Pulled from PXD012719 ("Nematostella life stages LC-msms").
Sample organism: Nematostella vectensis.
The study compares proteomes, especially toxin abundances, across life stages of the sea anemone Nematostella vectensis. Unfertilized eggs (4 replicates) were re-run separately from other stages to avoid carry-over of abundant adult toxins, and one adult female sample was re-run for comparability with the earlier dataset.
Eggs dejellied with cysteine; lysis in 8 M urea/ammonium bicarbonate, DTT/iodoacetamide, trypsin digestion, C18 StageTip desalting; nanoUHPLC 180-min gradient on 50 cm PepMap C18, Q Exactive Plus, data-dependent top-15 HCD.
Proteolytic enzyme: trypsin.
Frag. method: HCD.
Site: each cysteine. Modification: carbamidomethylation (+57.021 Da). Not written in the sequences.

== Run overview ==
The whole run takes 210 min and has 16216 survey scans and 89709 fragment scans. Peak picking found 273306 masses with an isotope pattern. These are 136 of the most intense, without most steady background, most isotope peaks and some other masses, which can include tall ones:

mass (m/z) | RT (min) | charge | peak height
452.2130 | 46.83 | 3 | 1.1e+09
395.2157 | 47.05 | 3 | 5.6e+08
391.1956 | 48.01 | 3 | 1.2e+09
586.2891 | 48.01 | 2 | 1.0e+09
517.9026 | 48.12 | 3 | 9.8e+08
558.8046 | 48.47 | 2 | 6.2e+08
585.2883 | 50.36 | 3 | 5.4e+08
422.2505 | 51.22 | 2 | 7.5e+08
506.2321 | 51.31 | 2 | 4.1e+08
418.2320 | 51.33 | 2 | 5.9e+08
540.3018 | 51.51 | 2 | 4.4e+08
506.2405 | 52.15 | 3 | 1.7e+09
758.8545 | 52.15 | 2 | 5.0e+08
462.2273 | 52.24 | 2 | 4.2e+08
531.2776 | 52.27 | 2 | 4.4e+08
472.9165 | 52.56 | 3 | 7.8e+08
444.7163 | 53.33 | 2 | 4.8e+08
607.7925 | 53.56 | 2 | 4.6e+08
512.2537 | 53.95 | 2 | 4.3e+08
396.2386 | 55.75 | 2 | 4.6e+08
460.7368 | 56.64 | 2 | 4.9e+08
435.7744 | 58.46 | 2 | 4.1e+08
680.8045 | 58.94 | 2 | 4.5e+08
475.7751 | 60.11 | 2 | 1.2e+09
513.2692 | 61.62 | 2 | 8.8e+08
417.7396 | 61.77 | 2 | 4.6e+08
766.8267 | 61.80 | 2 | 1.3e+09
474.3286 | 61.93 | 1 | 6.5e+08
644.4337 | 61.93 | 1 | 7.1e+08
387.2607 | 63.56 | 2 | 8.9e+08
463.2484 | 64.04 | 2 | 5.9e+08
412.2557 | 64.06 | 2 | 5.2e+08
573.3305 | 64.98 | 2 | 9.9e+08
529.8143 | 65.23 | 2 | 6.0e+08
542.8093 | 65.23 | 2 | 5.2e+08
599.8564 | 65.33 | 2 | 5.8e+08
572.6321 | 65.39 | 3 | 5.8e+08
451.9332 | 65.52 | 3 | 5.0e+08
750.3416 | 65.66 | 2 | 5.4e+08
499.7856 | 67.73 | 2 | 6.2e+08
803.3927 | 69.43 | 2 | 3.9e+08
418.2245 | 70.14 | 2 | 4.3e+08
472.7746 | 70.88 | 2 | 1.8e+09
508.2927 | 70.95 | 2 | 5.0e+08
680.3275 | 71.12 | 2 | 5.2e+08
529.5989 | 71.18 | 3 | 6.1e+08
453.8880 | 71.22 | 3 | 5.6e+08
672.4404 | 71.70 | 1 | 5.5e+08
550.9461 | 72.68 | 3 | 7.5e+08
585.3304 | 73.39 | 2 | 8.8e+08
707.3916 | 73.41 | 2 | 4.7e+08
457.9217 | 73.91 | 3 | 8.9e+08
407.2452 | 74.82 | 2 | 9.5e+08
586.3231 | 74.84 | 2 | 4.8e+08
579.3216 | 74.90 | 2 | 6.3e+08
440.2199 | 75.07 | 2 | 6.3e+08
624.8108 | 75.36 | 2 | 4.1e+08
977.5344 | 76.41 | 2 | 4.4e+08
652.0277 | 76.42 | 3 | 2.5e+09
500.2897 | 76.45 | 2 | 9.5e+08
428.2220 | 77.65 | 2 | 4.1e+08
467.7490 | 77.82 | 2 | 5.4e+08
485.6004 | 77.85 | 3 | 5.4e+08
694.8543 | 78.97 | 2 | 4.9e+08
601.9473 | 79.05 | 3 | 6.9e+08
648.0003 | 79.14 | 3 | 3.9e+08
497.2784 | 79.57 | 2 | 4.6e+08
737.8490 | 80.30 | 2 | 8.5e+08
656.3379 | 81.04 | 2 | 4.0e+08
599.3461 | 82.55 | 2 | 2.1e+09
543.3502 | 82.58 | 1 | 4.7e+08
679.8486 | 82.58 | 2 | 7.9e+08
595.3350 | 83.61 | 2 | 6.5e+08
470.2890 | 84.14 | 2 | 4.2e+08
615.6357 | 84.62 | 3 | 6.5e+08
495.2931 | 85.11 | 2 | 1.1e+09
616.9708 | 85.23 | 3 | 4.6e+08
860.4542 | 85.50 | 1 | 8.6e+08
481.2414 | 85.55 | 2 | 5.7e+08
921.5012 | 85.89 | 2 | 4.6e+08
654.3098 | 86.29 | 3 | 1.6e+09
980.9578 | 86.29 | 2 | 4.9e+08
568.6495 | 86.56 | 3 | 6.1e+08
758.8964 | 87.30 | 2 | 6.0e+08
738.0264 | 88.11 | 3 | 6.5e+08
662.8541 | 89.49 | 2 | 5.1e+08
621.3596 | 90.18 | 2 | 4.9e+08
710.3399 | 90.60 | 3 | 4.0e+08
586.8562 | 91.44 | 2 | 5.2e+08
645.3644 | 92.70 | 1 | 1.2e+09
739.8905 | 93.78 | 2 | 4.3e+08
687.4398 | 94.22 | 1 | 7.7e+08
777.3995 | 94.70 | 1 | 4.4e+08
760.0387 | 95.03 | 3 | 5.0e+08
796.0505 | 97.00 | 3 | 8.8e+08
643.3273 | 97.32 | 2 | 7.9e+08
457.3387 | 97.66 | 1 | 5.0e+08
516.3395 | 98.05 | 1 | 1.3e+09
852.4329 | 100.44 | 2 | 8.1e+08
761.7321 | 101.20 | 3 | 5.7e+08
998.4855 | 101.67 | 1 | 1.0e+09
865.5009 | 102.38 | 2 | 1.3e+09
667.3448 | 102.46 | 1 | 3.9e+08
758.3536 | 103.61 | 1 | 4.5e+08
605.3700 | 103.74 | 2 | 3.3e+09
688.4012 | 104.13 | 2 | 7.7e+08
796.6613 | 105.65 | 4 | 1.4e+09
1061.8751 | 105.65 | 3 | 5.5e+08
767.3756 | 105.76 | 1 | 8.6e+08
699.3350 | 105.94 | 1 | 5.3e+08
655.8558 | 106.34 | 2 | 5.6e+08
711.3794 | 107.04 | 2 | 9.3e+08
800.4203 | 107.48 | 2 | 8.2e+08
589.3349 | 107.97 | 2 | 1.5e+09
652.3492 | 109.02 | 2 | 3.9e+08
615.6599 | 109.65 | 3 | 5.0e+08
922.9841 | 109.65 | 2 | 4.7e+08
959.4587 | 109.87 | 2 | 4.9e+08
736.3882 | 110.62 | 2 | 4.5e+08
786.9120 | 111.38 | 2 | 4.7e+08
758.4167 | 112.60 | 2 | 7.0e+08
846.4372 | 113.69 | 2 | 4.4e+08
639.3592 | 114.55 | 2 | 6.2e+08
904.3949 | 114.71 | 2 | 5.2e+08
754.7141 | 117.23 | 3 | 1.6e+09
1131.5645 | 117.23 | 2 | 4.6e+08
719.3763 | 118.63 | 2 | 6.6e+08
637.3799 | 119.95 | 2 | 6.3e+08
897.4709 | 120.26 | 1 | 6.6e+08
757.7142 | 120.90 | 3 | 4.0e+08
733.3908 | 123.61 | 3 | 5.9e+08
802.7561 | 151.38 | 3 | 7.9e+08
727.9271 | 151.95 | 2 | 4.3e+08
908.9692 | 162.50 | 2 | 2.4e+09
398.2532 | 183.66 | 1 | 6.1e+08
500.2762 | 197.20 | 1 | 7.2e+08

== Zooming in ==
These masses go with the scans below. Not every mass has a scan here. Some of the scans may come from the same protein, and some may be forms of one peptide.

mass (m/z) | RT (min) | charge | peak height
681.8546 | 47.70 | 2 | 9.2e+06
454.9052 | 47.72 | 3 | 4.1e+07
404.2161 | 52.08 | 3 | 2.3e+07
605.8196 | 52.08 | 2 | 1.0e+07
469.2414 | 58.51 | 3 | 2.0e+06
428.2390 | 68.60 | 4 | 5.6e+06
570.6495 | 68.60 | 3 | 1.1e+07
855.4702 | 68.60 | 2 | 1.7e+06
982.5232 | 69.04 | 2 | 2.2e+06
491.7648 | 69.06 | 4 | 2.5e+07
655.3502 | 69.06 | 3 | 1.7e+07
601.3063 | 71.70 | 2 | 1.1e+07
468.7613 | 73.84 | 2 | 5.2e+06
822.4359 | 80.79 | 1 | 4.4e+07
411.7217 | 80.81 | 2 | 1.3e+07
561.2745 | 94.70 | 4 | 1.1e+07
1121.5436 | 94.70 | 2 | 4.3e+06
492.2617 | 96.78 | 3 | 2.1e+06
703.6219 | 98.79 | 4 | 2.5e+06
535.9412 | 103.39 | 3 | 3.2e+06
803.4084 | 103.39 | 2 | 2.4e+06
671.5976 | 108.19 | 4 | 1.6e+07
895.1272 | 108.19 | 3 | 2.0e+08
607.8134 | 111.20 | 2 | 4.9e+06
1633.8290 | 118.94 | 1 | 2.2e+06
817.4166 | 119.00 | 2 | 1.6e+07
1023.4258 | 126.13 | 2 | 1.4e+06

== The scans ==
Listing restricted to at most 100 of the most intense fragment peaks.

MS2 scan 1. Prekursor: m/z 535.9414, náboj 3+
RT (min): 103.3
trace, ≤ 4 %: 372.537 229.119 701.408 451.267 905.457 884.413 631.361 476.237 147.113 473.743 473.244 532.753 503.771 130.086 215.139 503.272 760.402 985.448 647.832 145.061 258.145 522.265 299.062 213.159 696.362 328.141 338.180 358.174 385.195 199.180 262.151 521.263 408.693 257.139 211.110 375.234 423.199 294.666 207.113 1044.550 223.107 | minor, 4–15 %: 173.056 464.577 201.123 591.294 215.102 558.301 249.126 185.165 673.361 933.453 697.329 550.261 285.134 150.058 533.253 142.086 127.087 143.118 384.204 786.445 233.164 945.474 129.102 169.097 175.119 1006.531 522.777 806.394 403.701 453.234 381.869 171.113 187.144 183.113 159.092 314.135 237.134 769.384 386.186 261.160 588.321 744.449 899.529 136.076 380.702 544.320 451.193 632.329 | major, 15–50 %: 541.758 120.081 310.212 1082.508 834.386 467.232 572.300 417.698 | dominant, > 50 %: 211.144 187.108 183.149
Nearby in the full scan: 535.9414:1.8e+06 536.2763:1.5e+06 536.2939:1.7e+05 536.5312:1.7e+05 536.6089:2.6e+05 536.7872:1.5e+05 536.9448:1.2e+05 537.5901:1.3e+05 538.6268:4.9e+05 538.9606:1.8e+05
Peptide candidates:
1. DVPLVPTDHVFHVM, near certain, 99%
Fragment annotation: y1 (150.058), y2 (249.126), y3 (386.186), y4 (533.253), y5 (632.329), y6 (769.384), y6(2+) (385.195), y7 (884.413), y8 (985.448), y9 (1082.508), y9(2+) (541.758), y10(2+) (591.294), y11(2+) (647.832), y12(2+) (696.362), y12(3+) (464.577), b2 (215.102), y9-H2O(2+) (532.753), a2 (187.108), internal VPL (310.212), internal PTD (314.135), internal HVF (384.204), internal PTDH (451.193), internal HVFH (521.263), internal PTDHV (550.261), internal PTDHVF (697.329), F immonium (120.081)

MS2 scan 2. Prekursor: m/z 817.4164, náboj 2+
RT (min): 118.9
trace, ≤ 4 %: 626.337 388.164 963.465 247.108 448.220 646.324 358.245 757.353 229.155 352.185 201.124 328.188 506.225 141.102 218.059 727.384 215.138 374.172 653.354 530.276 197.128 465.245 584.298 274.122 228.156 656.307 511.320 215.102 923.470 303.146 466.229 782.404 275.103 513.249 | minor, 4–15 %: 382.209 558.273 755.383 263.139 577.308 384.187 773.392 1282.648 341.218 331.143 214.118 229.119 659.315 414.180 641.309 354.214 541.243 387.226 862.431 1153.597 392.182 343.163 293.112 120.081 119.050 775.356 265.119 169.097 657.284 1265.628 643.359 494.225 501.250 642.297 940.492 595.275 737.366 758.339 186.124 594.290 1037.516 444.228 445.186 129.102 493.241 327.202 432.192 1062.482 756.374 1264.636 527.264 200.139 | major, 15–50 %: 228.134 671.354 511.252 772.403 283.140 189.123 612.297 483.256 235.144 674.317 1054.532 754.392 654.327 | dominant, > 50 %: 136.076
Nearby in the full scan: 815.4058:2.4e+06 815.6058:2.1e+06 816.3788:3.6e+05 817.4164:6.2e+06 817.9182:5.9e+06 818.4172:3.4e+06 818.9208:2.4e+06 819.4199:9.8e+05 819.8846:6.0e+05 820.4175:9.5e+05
Peptide candidates:
1. INICGLTPANVEYVA, near certain, 99%
Fragment annotation: y2 (189.123), y3 (352.185), y8 (862.431), b2 (228.134), b3 (341.218), b4 (501.250), b5 (558.273), b6 (671.354), b7 (772.403), b9 (940.492), b10 (1054.532), b11 (1153.597), b12 (1282.648), b5-NH3 (541.243), b6-NH3 (654.327), b7-H2O (754.392), b7-NH3 (755.383), b9-NH3 (923.470), b10-NH3 (1037.516), b12-H2O (1264.636), b12-NH3 (1265.628), a2 (200.139), a5 (530.276), a6 (643.359), internal PA-CO (141.102), internal PA (169.097), internal NV-CO (186.124), internal LT-H2O (197.128), internal VE-CO (201.124), internal NV (214.118), internal LT (215.138), internal CG (218.059), internal VE (229.119), internal YV-CO (235.144), internal YV (263.139), internal EY-CO (265.119), internal IC (274.122), internal EY-H2O (275.103), internal PAN (283.140), internal EY (293.112), internal ICG (331.143), internal NVE (343.163), internal VEY-H2O (374.172), internal PANV (382.209), internal TPAN (384.187), internal NIC (388.164), internal VEY (392.182), internal CGLT (432.192), internal ICGL (444.228), internal NICG (445.186), internal NVEY (506.225), internal PANVE (511.252), internal PANVEY (674.317), Y immonium (136.076)

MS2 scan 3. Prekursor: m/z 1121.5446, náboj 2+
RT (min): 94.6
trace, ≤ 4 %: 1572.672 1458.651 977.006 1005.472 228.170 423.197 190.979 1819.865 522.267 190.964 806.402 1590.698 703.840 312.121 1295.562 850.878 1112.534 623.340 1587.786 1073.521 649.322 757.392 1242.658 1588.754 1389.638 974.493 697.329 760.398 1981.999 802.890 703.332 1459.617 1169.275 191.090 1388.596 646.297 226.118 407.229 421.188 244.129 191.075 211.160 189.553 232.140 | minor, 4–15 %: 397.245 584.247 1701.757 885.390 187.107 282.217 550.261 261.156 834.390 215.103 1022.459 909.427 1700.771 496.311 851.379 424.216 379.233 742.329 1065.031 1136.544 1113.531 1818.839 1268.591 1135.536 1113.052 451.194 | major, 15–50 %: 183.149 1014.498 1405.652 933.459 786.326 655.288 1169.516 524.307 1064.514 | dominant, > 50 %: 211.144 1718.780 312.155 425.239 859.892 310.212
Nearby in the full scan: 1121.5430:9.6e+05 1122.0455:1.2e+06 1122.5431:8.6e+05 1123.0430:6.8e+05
Compared with scan 1, this peptide measures about 636.27 Da heavier. The peaks in common include that scan's b2. Shifted by that mass: that scan's y1 to 786.326 (y6 here), y2 to 885.390 (y7 here), y3 to 1022.459 (y8 here), y4 to 1169.516 (y9 here), y5 to 1268.591 (y10 here).
Peptide candidates:
1. DVPLVPTDHVFHVMACYNK, near certain, 99%
Fragment annotation: y2 (261.156), y3 (424.216), y4 (584.247), y5 (655.288), y6 (786.326), y7 (885.390), y8 (1022.459), y9 (1169.516), y10 (1268.591), y11 (1405.652), y11(2+) (703.332), y14 (1718.780), y14(2+) (859.892), y15(2+) (909.427), y17(2+) (1014.498), b2 (215.103), b3 (312.155), b4 (425.239), b5 (524.307), b9 (974.493), b14 (1587.786), y2-NH3 (244.129), y14-H2O (1700.771), y14-NH3 (1701.757), y14-H2O(2+) (850.878), y14-NH3(2+) (851.379), b4-H2O (407.229), a2 (187.107), a4 (397.245), a5 (496.311), precursor-H2O(2+) (1112.534), internal PL-CO (183.149), internal PL (211.144), internal VPL (310.212), internal PTDH (451.194), internal PTDHV (550.261), internal PLVPTD (623.340), internal PTDHVF (697.329)

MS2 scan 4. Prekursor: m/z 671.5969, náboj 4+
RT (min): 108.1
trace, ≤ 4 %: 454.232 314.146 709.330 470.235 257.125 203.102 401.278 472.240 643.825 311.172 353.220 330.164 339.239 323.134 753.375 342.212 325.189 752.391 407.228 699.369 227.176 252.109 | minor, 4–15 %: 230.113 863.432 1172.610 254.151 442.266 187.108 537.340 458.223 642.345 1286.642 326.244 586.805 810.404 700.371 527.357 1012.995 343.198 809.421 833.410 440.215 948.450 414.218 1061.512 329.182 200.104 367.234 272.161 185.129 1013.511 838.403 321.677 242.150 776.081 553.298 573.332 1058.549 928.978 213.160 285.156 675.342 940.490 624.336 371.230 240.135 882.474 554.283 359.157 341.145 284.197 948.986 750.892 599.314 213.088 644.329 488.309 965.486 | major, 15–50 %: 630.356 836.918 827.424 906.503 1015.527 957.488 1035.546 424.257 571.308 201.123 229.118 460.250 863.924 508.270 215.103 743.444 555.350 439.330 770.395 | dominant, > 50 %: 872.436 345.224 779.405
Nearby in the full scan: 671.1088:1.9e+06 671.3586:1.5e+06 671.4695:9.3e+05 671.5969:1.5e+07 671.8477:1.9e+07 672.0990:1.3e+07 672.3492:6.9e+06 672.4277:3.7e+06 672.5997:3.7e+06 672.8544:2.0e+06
Peptide candidates:
1. VETQLAQGIADGTLNHEYLGIDGLR, near certain, 99%
Fragment annotation: y3 (345.224), y4 (460.250), y5 (573.332), y6 (630.356), y7 (743.444), y8 (906.503), y9 (1035.546), y10 (1172.610), y10(2+) (586.805), y11 (1286.642), y11(2+) (643.825), y12(2+) (700.371), y13(2+) (750.892), y14(2+) (779.405), y15(2+) (836.918), y16(2+) (872.436), y17(2+) (928.978), y18(2+) (957.488), b2 (229.118), b3 (330.164), b4 (458.223), b5 (571.308), b6 (642.345), b8 (827.424), y16-H2O(2+) (863.432), y16-NH3(2+) (863.924), y19-NH3(2+) (1012.995), b4-H2O (440.215), b5-H2O (553.298), b5-NH3 (554.283), b6-H2O (624.336), b7-H2O (752.391), b7-NH3 (753.375), b8-H2O (809.421), b8-NH3 (810.404), a2 (201.123), internal LA (185.129), internal AQ (200.104), internal TQ (230.113), internal QL (242.150), internal NH (252.109), internal GTL-H2O (254.151), internal AQG (257.125), internal GTL (272.161), internal LGI (284.197), internal TLN-H2O (311.172), internal TQL-H2O (325.189), internal TLN (329.182), internal ETQ-H2O (341.145), internal TQL (343.198), internal ETQ (359.157), internal ETQL (472.240)

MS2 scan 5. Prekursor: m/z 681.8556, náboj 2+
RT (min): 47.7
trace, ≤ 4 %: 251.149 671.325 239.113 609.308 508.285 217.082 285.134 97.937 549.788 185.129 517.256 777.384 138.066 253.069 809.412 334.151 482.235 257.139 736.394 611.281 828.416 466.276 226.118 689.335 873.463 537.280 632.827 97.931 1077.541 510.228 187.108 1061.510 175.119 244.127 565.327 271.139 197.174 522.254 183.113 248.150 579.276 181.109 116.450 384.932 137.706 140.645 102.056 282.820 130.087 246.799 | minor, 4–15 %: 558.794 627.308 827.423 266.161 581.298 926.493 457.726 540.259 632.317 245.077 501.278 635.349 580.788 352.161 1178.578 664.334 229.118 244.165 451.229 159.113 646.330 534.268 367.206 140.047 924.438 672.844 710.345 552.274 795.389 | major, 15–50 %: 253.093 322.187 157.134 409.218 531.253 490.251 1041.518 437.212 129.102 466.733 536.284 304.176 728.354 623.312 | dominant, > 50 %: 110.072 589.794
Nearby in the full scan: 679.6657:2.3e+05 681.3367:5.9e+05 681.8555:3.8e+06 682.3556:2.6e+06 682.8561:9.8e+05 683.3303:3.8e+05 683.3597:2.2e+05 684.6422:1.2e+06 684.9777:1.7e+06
Peptide candidates:
1. AIHDVVTHKDEV, near certain, 99%
Fragment annotation: y4 (490.251), y5 (627.308), y6 (728.354), y7 (827.423), y8 (926.493), y9 (1041.518), y10 (1178.578), y10(2+) (589.794), y11(2+) (646.330), b2 (185.129), b3 (322.187), b4 (437.212), b5 (536.284), b6 (635.349), b7 (736.394), b8 (873.463), b9(2+) (501.278), b10(2+) (558.794), b11(2+) (623.312), y2-H2O (229.118), y6-H2O (710.345), y7-H2O (809.412), y10-H2O(2+) (580.788), b3-H2O (304.176), b10-H2O(2+) (549.788), a2 (157.134), a4 (409.218), a5 (508.285), precursor-H2O(2+) (672.844), internal DE-CO (217.082), internal TH (239.113), internal KD (244.127), internal DE (245.077), internal IH (251.149), internal HD (253.093), internal HK (266.161), internal HDV (352.161), internal THK (367.206), internal HDVV (451.229), internal VTHK (466.276), internal THKD (482.235), internal HKDE (510.228), E immonium (102.056), H immonium (110.072)

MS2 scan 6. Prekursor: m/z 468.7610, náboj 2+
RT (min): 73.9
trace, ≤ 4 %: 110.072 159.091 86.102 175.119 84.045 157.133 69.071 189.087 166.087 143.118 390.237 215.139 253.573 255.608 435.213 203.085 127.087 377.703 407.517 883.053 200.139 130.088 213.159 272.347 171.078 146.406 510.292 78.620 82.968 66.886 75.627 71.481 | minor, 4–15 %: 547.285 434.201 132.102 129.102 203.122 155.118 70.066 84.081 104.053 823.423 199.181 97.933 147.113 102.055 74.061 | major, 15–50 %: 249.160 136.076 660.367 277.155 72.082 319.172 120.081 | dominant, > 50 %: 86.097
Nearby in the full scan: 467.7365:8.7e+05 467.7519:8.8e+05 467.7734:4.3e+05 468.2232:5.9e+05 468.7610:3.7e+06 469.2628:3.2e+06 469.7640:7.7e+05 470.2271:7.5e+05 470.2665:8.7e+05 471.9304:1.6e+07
Peptide candidates:
1. IYLLDSGR, near certain, 99%
Fragment annotation: y1 (175.119), y3 (319.172), y4 (434.201), y5 (547.285), y6 (660.367), y7 (823.423), b2 (277.155), b3 (390.237), a2 (249.160), L/I immonium (86.097), Y immonium (136.076)

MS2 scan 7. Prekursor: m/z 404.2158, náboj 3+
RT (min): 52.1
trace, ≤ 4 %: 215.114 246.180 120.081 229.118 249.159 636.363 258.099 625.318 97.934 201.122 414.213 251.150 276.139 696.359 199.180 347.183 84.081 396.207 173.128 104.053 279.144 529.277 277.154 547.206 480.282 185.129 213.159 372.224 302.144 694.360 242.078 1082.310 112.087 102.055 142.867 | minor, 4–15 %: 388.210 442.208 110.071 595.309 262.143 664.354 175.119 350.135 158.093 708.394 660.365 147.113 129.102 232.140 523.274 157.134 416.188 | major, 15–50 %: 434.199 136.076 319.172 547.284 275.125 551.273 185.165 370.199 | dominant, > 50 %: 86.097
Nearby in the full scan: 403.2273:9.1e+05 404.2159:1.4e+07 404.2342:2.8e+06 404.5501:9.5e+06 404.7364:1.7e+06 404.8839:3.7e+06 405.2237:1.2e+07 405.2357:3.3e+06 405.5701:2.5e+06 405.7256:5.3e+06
Against scan 6, this peptide measures about 274.12 Da heavier. Recurring here: scan 6's y1, y3, y4, y5 and y6. Shifted by that mass: that scan's b2 to 551.273 (b4 here), b3 to 664.354 (b5 here).
Peptide candidates:
1. HHIYLLDSGR, near certain, 99%
Fragment annotation: y1 (175.119), y2 (232.140), y3 (319.172), y4 (434.199), y5 (547.284), y6 (660.365), b2 (275.125), b3 (388.210), b4 (551.273), b4(2+) (276.139), b5 (664.354), y1-NH3 (158.093), y2-NH3 (215.114), y3-NH3 (302.144), y4-H2O (416.188), y5-H2O (529.277), b3-H2O (370.199), a4 (523.274), a5 (636.363), internal LD-CO (201.122), internal LD (229.118), internal IY-CO (249.159), internal HI (251.150), internal IY (277.154), internal HIY (414.213), L/I immonium (86.097), H immonium (110.071), R-NH3 immonium (112.087), Y immonium (136.076)

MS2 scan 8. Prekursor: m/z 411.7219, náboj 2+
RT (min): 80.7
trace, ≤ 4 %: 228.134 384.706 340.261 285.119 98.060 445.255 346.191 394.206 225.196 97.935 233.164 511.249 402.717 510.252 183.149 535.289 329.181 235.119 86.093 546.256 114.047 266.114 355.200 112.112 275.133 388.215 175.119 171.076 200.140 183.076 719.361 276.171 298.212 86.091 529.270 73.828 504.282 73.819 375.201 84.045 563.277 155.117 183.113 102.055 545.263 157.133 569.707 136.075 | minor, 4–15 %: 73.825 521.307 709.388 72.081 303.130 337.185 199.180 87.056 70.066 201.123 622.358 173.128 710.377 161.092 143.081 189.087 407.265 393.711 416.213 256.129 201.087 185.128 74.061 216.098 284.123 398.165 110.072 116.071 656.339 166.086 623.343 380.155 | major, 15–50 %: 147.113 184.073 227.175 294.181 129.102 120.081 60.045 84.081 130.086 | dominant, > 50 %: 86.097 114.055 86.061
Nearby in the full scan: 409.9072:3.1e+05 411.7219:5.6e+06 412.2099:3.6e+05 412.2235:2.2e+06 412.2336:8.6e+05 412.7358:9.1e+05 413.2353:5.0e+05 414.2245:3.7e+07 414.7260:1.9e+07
Peptide candidates:
1. [Acetyl]-ASTNLFK, near certain, 99%
Fragment annotation: y1 (147.113), y2 (294.181), y3 (407.265), y4 (521.307), y5 (622.358), y6 (709.388), y6(2+) (355.200), b1 (114.055), b2 (201.087), y1-H2O (129.102), y1-NH3 (130.086), y2-H2O (276.171), y4-NH3 (504.282), y6-H2O(2+) (346.191), b2-H2O (183.076), b3-H2O (284.123), b4-H2O (398.165), b5-H2O (511.249), a1 (86.061), precursor-H2O(2+) (402.717), internal ST-CO (161.092), internal ST-H2O (171.076), internal ST (189.087), internal NL-CO (200.140), internal TN (216.098), internal NL (228.134), internal STN-H2O (285.119), internal STN (303.130), internal TNL (329.181), internal NLF (375.201), internal STNL (416.213), S immonium (60.045), T immonium (74.061), K-NH3 immonium (84.081), L/I immonium (86.097), N immonium (87.056), F immonium (120.081)

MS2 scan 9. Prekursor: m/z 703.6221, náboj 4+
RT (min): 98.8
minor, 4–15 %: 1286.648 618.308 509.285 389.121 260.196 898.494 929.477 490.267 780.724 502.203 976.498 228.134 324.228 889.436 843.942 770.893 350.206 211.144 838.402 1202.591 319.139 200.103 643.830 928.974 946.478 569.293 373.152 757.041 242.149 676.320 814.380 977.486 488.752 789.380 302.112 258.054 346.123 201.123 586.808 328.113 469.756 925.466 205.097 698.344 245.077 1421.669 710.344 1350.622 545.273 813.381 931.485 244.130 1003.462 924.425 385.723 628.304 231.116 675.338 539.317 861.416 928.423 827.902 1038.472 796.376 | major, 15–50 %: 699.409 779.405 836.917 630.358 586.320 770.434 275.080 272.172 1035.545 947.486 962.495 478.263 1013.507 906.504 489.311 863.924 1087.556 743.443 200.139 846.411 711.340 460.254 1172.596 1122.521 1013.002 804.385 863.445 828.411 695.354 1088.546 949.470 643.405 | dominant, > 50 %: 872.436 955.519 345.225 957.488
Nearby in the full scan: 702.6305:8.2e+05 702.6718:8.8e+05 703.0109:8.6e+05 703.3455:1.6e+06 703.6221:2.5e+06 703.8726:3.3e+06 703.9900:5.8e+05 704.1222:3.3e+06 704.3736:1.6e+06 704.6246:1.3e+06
Compared with scan 4, the neutral mass is about 128.10 Da heavier. Shared peaks include that scan's y10(2+), y11, y11(2+), y14(2+), y15(2+), y16(2+), y17(2+) and y18(2+). Shifted by that mass: scan 4's b4 to 586.320 (b5 here), b5 to 699.409 (b6 here), b6 to 770.434 (b7 here), b8 to 955.519 (b9 here).
Peptide candidates:
1. KVETQLAQGIADGTLNHEYLGIDGLR, near certain, 99%
Fragment annotation: y3 (345.225), y4 (460.254), y6 (630.358), y7 (743.443), y8 (906.504), y9 (1035.545), y10 (1172.596), y10(2+) (586.808), y11 (1286.648), y11(2+) (643.830), y14(2+) (779.405), y15(2+) (836.917), y16(2+) (872.436), y17(2+) (928.974), y18(2+) (957.488), b5 (586.320), b6 (699.409), b6(2+) (350.206), b7 (770.434), b7(2+) (385.723), b8 (898.494), b9 (955.519), b9(2+) (478.263), y14-NH3(2+) (770.893), y15-NH3(2+) (828.411), y16-NH3(2+) (863.924), y19-NH3(2+) (1013.002), b2-NH3 (211.144), b5-NH3 (569.293), b9-NH3(2+) (469.756), internal AQ (200.103), internal LN-CO (200.139), internal LN (228.134), internal QL (242.149), y17(2+) 13C (929.477), y19-NH3(2+) 13C (1013.507)

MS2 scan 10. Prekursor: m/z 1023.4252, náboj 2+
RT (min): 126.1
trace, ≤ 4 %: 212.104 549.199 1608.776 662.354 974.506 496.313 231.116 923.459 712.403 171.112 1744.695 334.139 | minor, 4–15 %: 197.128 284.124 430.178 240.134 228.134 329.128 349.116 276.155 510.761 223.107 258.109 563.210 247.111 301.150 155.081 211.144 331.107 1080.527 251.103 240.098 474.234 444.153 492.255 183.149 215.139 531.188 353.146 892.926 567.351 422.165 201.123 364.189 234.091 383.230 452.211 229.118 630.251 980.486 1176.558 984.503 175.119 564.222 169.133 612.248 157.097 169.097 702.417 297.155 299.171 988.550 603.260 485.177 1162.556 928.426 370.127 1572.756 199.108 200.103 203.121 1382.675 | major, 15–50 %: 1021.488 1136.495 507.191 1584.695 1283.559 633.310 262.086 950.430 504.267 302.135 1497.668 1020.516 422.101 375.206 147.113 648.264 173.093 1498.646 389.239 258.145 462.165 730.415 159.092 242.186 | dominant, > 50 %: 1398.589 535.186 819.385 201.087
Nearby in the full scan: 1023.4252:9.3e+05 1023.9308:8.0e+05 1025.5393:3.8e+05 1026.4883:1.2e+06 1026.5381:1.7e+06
Peptide candidates:
1. AETCSVDFDAMWEDLEK, near certain, 99%
Fragment annotation: y1 (147.113), y2 (276.155), y3 (389.239), y4 (504.267), y5 (633.310), y6 (819.385), y7 (950.430), y9 (1136.495), y10 (1283.559), y11 (1398.589), y12 (1497.668), y13 (1584.695), b2 (201.087), b3 (302.135), b4 (462.165), b5 (549.199), b6 (648.264), y2-H2O (258.145), b3-H2O (284.124), b4-H2O (444.153), b5-H2O (531.188), b6-H2O (630.251), a2 (173.093), internal DL-CO (201.123), internal DL (229.118), internal TC-CO (234.091), internal TC (262.086), internal TCS-H2O (331.107), internal FDA (334.139), internal TCS (349.116), W immonium (159.092)

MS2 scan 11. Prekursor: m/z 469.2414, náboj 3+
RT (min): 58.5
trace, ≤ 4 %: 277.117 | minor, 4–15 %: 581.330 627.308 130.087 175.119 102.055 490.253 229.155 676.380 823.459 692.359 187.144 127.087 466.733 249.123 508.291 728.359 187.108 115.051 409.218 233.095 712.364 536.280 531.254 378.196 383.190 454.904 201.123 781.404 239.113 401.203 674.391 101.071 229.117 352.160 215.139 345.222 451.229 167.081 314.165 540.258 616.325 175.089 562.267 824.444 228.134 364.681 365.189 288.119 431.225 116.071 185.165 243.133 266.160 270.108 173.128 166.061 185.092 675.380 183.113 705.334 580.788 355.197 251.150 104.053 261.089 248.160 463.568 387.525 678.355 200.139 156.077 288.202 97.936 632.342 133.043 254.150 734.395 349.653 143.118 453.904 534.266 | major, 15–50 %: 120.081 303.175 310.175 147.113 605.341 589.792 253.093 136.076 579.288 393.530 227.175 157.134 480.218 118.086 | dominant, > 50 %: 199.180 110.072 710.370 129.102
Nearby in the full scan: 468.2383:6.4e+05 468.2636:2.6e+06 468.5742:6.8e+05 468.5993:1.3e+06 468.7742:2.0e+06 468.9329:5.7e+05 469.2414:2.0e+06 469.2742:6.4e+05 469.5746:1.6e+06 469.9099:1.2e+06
Against scan 5, this peptide measures about 43.01 Da heavier. Shared peaks include scan 5's y4, y5, y6 and y10(2+). Moved by the same mass: that scan's b2 to 228.134, b3 to 365.189, b4 to 480.218, b5 to 579.288, b6 to 678.355.
Peptide candidates:
1. [Carbamyl]-AIHDVVTHKDEV, very likely, 85%
Fragment annotation: y1 (118.086), y4 (490.253), y5 (627.308), y6 (728.359), y6(2+) (364.681), y10(2+) (589.792), y10(3+) (393.530), y11(3+) (431.225), b1 (115.051), b2 (228.134), b3 (365.189), b4 (480.218), b5 (579.288), b6 (678.355), y2-H2O (229.117), y10-H2O(2+) (580.788), a2 (200.139), precursor-NH3(3+) (463.568), E immonium (102.055), H immonium (110.072)

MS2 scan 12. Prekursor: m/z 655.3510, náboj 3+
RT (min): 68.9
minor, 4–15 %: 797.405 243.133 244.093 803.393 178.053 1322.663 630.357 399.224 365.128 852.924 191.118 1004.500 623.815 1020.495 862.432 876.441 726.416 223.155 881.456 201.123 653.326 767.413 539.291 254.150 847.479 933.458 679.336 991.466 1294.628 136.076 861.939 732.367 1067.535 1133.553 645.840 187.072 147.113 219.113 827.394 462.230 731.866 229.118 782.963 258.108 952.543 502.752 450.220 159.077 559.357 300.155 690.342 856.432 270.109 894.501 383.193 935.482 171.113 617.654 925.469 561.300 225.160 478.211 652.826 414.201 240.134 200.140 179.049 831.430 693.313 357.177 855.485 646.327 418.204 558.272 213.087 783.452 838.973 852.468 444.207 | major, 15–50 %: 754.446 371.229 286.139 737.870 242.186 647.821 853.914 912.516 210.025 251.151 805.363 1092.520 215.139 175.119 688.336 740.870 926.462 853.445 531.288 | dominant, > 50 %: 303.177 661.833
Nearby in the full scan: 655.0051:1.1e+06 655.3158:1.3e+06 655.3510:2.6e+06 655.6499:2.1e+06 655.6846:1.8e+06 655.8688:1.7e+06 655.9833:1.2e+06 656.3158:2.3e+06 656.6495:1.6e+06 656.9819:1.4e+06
Peptide candidates:
1. LKELGTPGTWNHVIDQR, near certain, 99%
Fragment annotation: y1 (175.119), y2 (303.177), y3 (418.204), y4 (531.288), y5 (630.357), y6 (767.413), y7 (881.456), y8 (1067.535), y11 (1322.663), y11(2+) (661.833), y13(2+) (740.870), y14(2+) (797.405), y15(2+) (861.939), y16(3+) (617.654), b2 (242.186), b3 (371.229), b15(2+) (831.430), y11-H2O(2+) (652.826), y11-NH3(2+) (653.326), y13-H2O(2+) (731.866), y15-H2O(2+) (852.924), b2-NH3 (225.160), internal ELG (300.155), internal IDQ (357.177), internal PGTWNH (693.313), y13-H2O(2+) 13C (732.367)

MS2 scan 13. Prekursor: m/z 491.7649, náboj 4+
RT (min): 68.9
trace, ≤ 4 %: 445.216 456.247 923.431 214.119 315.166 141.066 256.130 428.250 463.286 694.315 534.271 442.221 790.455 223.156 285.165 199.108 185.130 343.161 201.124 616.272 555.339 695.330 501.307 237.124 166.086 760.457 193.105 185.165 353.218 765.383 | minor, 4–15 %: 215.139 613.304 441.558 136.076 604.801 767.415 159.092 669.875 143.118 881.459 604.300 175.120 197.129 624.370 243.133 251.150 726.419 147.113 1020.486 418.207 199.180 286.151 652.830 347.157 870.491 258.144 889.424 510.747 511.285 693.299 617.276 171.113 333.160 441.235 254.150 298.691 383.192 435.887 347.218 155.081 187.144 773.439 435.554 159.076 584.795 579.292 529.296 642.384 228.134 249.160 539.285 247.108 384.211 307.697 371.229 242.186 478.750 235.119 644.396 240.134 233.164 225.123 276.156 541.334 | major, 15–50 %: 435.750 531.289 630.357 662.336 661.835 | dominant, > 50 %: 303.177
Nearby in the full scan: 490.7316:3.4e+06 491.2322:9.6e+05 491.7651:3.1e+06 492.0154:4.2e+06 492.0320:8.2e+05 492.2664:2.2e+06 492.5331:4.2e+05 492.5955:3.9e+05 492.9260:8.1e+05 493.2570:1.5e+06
The same neutral mass as scan 12, in a different charge state and at about the same time. Shared peaks include scan 12's y1, y2, y3, y4, y5, y6, y7 and y11(2+).
Peptide candidates:
1. LKELGTPGTWNHVIDQR, near certain, 99%
Fragment annotation: y1 (175.120), y2 (303.177), y3 (418.207), y4 (531.289), y5 (630.357), y6 (767.415), y6(2+) (384.211), y7 (881.459), y7(2+) (441.235), y8(2+) (534.271), y9(2+) (584.795), y10(2+) (613.304), y11(2+) (661.835), y11(3+) (441.558), b2 (242.186), b3 (371.229), b5 (541.334), b6 (642.384), y2-H2O (285.165), y2-NH3 (286.151), y10-H2O(2+) (604.300), y10-NH3(2+) (604.801), y11-H2O(2+) (652.830), b3-H2O (353.218), b6-H2O (624.370), internal GT-H2O (141.066), internal LG-CO (143.118), internal PG (155.081), internal GT (159.076), internal LG (171.113), internal TP (199.108), internal EL-CO (215.139), internal EL-H2O (225.123), internal KE-H2O (240.134), internal EL (243.133), internal GTP (256.130), internal KE (258.144), internal KELG (428.250), internal VIDQ (456.247), W immonium (159.092), y11(2+) 13C (662.336)

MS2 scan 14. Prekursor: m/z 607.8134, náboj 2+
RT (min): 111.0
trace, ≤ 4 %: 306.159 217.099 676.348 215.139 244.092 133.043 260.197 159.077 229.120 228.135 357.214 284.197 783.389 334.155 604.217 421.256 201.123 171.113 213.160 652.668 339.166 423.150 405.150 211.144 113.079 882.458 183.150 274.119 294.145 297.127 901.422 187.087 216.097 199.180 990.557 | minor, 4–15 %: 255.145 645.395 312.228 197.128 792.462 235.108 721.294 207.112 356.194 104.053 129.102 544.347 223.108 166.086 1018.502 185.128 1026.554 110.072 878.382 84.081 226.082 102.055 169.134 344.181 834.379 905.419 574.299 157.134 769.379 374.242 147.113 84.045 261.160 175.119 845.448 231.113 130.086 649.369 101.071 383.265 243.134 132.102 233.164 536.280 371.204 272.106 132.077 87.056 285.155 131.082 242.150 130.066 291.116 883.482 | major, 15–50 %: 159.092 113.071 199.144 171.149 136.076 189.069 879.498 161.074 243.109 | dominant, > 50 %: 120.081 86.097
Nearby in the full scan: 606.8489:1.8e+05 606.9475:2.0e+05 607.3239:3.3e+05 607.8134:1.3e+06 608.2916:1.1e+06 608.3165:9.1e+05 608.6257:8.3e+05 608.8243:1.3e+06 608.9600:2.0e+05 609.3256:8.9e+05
Peptide candidates:
1. GMFSFTGLNLK, near certain, 99%
Fragment annotation: y1 (147.113), y2 (260.197), y3 (374.242), y5 (544.347), y6 (645.395), y7 (792.462), y8 (879.498), y9 (1026.554), b2 (189.069), y1-H2O (129.102), y1-NH3 (130.086), y3-NH3 (357.214), a2 (161.074), internal GLN (285.155), K-NH3 immonium (84.081), L/I immonium (86.097), N immonium (87.056), M immonium (104.053), F immonium (120.081)

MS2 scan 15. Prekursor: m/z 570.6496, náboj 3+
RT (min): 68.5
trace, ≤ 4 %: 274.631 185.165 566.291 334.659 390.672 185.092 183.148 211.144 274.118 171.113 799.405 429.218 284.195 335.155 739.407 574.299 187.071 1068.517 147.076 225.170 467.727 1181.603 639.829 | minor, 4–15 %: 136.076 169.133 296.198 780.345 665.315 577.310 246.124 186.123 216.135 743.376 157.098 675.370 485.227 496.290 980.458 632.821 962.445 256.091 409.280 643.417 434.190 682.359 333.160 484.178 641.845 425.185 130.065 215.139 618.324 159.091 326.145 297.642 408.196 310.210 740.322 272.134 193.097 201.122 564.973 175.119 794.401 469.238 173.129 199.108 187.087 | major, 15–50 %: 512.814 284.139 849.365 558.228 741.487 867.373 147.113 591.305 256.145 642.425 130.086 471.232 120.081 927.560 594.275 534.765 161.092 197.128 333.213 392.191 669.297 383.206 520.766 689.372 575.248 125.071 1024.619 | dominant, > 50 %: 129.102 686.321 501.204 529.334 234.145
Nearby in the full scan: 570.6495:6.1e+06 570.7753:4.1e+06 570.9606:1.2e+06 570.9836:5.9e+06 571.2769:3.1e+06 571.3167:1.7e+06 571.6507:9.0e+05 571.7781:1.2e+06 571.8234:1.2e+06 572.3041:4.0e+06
Peptide candidates:
1. RDNDGKPWVLPVVSK, near certain, 99%
Fragment annotation: y1 (147.113), y2 (234.145), y3 (333.213), y5 (529.334), y6 (642.425), y7 (741.487), y8 (927.560), y9 (1024.619), y9(2+) (512.814), b2 (272.134), b4 (501.204), b5 (558.228), b6 (686.321), b7(2+) (392.191), b8(2+) (485.227), b9 (1068.517), b9(2+) (534.765), b10 (1181.603), b10(2+) (591.305), b11(2+) (639.829), b12(2+) (689.372), y1-H2O (129.102), y1-NH3 (130.086), y2-H2O (216.135), b4-NH3 (484.178), b6-NH3 (669.297), b6-H2O(2+) (334.659), b6-NH3(2+) (335.155), precursor-NH3(3+) (564.973), internal PV-CO (169.133), internal LP-CO (183.148), internal GK (186.123), internal PV (197.128), internal LP (211.144), internal PW-CO (256.145), internal PW (284.139), internal PVV (296.198), internal VLP (310.210), internal PWV (383.206), internal VLPV (409.280), internal PWVL (496.290), W immonium (159.091)

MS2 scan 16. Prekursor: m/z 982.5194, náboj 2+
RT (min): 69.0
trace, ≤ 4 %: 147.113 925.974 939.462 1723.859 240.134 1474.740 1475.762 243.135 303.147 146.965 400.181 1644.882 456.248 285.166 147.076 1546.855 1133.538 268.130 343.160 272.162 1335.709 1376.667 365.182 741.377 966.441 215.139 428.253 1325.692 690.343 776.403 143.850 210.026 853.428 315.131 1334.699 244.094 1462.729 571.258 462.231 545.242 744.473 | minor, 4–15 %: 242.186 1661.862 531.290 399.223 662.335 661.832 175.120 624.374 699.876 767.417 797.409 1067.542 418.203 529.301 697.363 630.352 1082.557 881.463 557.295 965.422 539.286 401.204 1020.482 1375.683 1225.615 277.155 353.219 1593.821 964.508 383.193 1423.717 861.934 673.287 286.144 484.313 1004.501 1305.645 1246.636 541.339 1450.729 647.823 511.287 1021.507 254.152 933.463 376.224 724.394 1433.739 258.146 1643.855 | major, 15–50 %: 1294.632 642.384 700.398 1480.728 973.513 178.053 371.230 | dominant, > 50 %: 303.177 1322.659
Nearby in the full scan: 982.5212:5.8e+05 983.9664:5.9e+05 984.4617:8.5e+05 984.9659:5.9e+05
The same neutral mass as scan 13, in a different charge state and at about the same time. Shared peaks include scan 13's y1, y2, y3, y4, y5, y6, y7 and y11(2+).
Peptide candidates:
1. LKELGTPGTWNHVIDQR, near certain, 99%
Fragment annotation: y1 (175.120), y2 (303.177), y3 (418.203), y4 (531.290), y5 (630.352), y6 (767.417), y7 (881.463), y8 (1067.542), y10 (1225.615), y11 (1322.659), y11(2+) (661.832), y12 (1423.717), y13 (1480.728), y14 (1593.821), y14(2+) (797.409), y15(2+) (861.934), y16(2+) (925.974), b2 (242.186), b3 (371.230), b4 (484.313), b5 (541.339), b6 (642.384), b12 (1334.699), b13 (1433.739), b14 (1546.855), b15 (1661.862), y2-H2O (285.166), y11-NH3 (1305.645), y13-H2O (1462.729), y15-NH3(2+) (853.428), b3-H2O (353.219), b6-H2O (624.374), b15-H2O (1643.855), precursor-H2O(2+) (973.513), internal EL-CO (215.139), internal KE-H2O (240.134), internal EL (243.135), internal DQ (244.094), internal LGT-H2O (254.152), internal KE (258.146), internal LGT (272.162), internal ELGT (401.204), internal KELG (428.253), internal VIDQ (456.248), y11(2+) 13C (662.335), b12 13C (1335.709)

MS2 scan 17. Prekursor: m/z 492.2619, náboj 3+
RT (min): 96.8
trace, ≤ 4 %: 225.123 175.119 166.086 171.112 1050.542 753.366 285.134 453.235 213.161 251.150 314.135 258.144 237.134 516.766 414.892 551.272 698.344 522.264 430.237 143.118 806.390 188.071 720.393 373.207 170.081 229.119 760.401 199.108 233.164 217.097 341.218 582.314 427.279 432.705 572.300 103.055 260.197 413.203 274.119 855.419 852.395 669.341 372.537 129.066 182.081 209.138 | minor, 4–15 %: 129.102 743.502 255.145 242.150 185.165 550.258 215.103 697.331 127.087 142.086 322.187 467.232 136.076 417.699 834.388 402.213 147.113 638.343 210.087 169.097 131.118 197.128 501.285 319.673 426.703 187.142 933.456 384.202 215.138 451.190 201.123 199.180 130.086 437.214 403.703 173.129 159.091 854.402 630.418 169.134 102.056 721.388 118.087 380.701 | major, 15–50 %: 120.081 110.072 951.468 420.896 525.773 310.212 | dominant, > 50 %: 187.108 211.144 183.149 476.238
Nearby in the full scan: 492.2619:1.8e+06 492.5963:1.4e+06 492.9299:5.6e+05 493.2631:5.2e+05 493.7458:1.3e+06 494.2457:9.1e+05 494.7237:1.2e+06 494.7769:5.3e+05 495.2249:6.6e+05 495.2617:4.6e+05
Compared with scan 1, this peptide measures about 131.04 Da lighter. The peaks in common include scan 1's b2. Shifted by that mass: that scan's y2 to 118.087 (y1 here), y3 to 255.145 (y2 here), y4 to 402.213 (y3 here), y5 to 501.285 (y4 here), y6 to 638.343 (y5 here).
Peptide candidates:
1. DVPLVPTDHVFHV, near certain, 99%
Fragment annotation: y1 (118.087), y2 (255.145), y3 (402.213), y4 (501.285), y5 (638.343), y5(2+) (319.673), y6 (753.366), y8 (951.468), y8(2+) (476.238), y9 (1050.542), y9(2+) (525.773), y10(2+) (582.314), y11(3+) (420.896), b2 (215.103), y2-H2O (237.134), y3-H2O (384.202), y8-H2O (933.456), y8-H2O(2+) (467.232), y9-H2O(2+) (516.766), a2 (187.108), internal VP-CO (169.134), internal PT-CO (171.112), internal PL-CO (183.149), internal LV-CO (185.165), internal VP (197.128), internal PT (199.108), internal PL (211.144), internal LV (213.161), internal FH (285.134), internal VPL (310.212), internal PTD (314.135), internal VPTD (413.203), internal PTDHVF (697.331), H immonium (110.072), F immonium (120.081)

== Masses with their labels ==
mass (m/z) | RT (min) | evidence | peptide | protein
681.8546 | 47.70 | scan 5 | AIHDVVTHKDEV | Aspartate aminotransferase (A7SPW2)
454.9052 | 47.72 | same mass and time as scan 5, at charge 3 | AIHDVVTHKDEV | Aspartate aminotransferase (A7SPW2)
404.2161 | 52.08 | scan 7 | HHIYLLDSGR | Aspartate aminotransferase (A7SPW2)
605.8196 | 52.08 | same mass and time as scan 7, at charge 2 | HHIYLLDSGR | Aspartate aminotransferase (A7SPW2)
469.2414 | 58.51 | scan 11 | [Carbamyl]-AIHDVVTHKDEV | Aspartate aminotransferase (A7SPW2)
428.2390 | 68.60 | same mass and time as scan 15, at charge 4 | RDNDGKPWVLPVVSK | Aspartate aminotransferase (A7SPW2)
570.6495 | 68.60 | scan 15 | RDNDGKPWVLPVVSK | Aspartate aminotransferase (A7SPW2)
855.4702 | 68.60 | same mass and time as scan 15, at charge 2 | RDNDGKPWVLPVVSK | Aspartate aminotransferase (A7SPW2)
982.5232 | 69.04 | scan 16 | LKELGTPGTWNHVIDQR | Aspartate aminotransferase (A7SPW2)
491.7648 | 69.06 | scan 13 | LKELGTPGTWNHVIDQR | Aspartate aminotransferase (A7SPW2)
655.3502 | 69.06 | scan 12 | LKELGTPGTWNHVIDQR | Aspartate aminotransferase (A7SPW2)
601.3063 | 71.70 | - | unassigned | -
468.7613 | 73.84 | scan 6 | IYLLDSGR | Aspartate aminotransferase (A7SPW2)
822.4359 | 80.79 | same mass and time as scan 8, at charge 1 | [Acetyl]-ASTNLFK | Aspartate aminotransferase (A7SPW2)
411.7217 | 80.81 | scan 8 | [Acetyl]-ASTNLFK | Aspartate aminotransferase (A7SPW2)
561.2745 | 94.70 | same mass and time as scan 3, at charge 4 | DVPLVPTDHVFHVMACYNK | Aspartate aminotransferase (A7SPW2)
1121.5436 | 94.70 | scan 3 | DVPLVPTDHVFHVMACYNK | Aspartate aminotransferase (A7SPW2)
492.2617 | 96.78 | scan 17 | DVPLVPTDHVFHV | Aspartate aminotransferase (A7SPW2)
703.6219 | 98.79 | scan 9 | KVETQLAQGIADGTLNHEYLGIDGLR | Aspartate aminotransferase (A7SPW2)
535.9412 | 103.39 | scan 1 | DVPLVPTDHVFHVM | Aspartate aminotransferase (A7SPW2)
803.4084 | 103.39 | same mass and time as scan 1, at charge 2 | DVPLVPTDHVFHVM | Aspartate aminotransferase (A7SPW2)
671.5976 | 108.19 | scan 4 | VETQLAQGIADGTLNHEYLGIDGLR | Aspartate aminotransferase (A7SPW2)
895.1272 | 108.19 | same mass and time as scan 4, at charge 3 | VETQLAQGIADGTLNHEYLGIDGLR | Aspartate aminotransferase (A7SPW2)
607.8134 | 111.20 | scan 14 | GMFSFTGLNLK | Aspartate aminotransferase (A7SPW2)
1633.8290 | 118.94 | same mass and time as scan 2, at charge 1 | INICGLTPANVEYVA | Aspartate aminotransferase (A7SPW2)
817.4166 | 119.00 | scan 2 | INICGLTPANVEYVA | Aspartate aminotransferase (A7SPW2)
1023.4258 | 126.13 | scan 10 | AETCSVDFDAMWEDLEK | Aspartate aminotransferase (A7SPW2)

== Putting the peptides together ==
- Scans 1, 2, 3, 4, 5, 6, 7, 8, 9, 10, 11, 12, 13, 14, 15, 16 and 17: 14 peptides of Aspartate aminotransferase (NEMVEDRAFT_v1g246662, A7SPW2). These scans cover residues 2-27, 42-81, 162-178, 340-367, 376-400 and 402-413 of its 413 residues.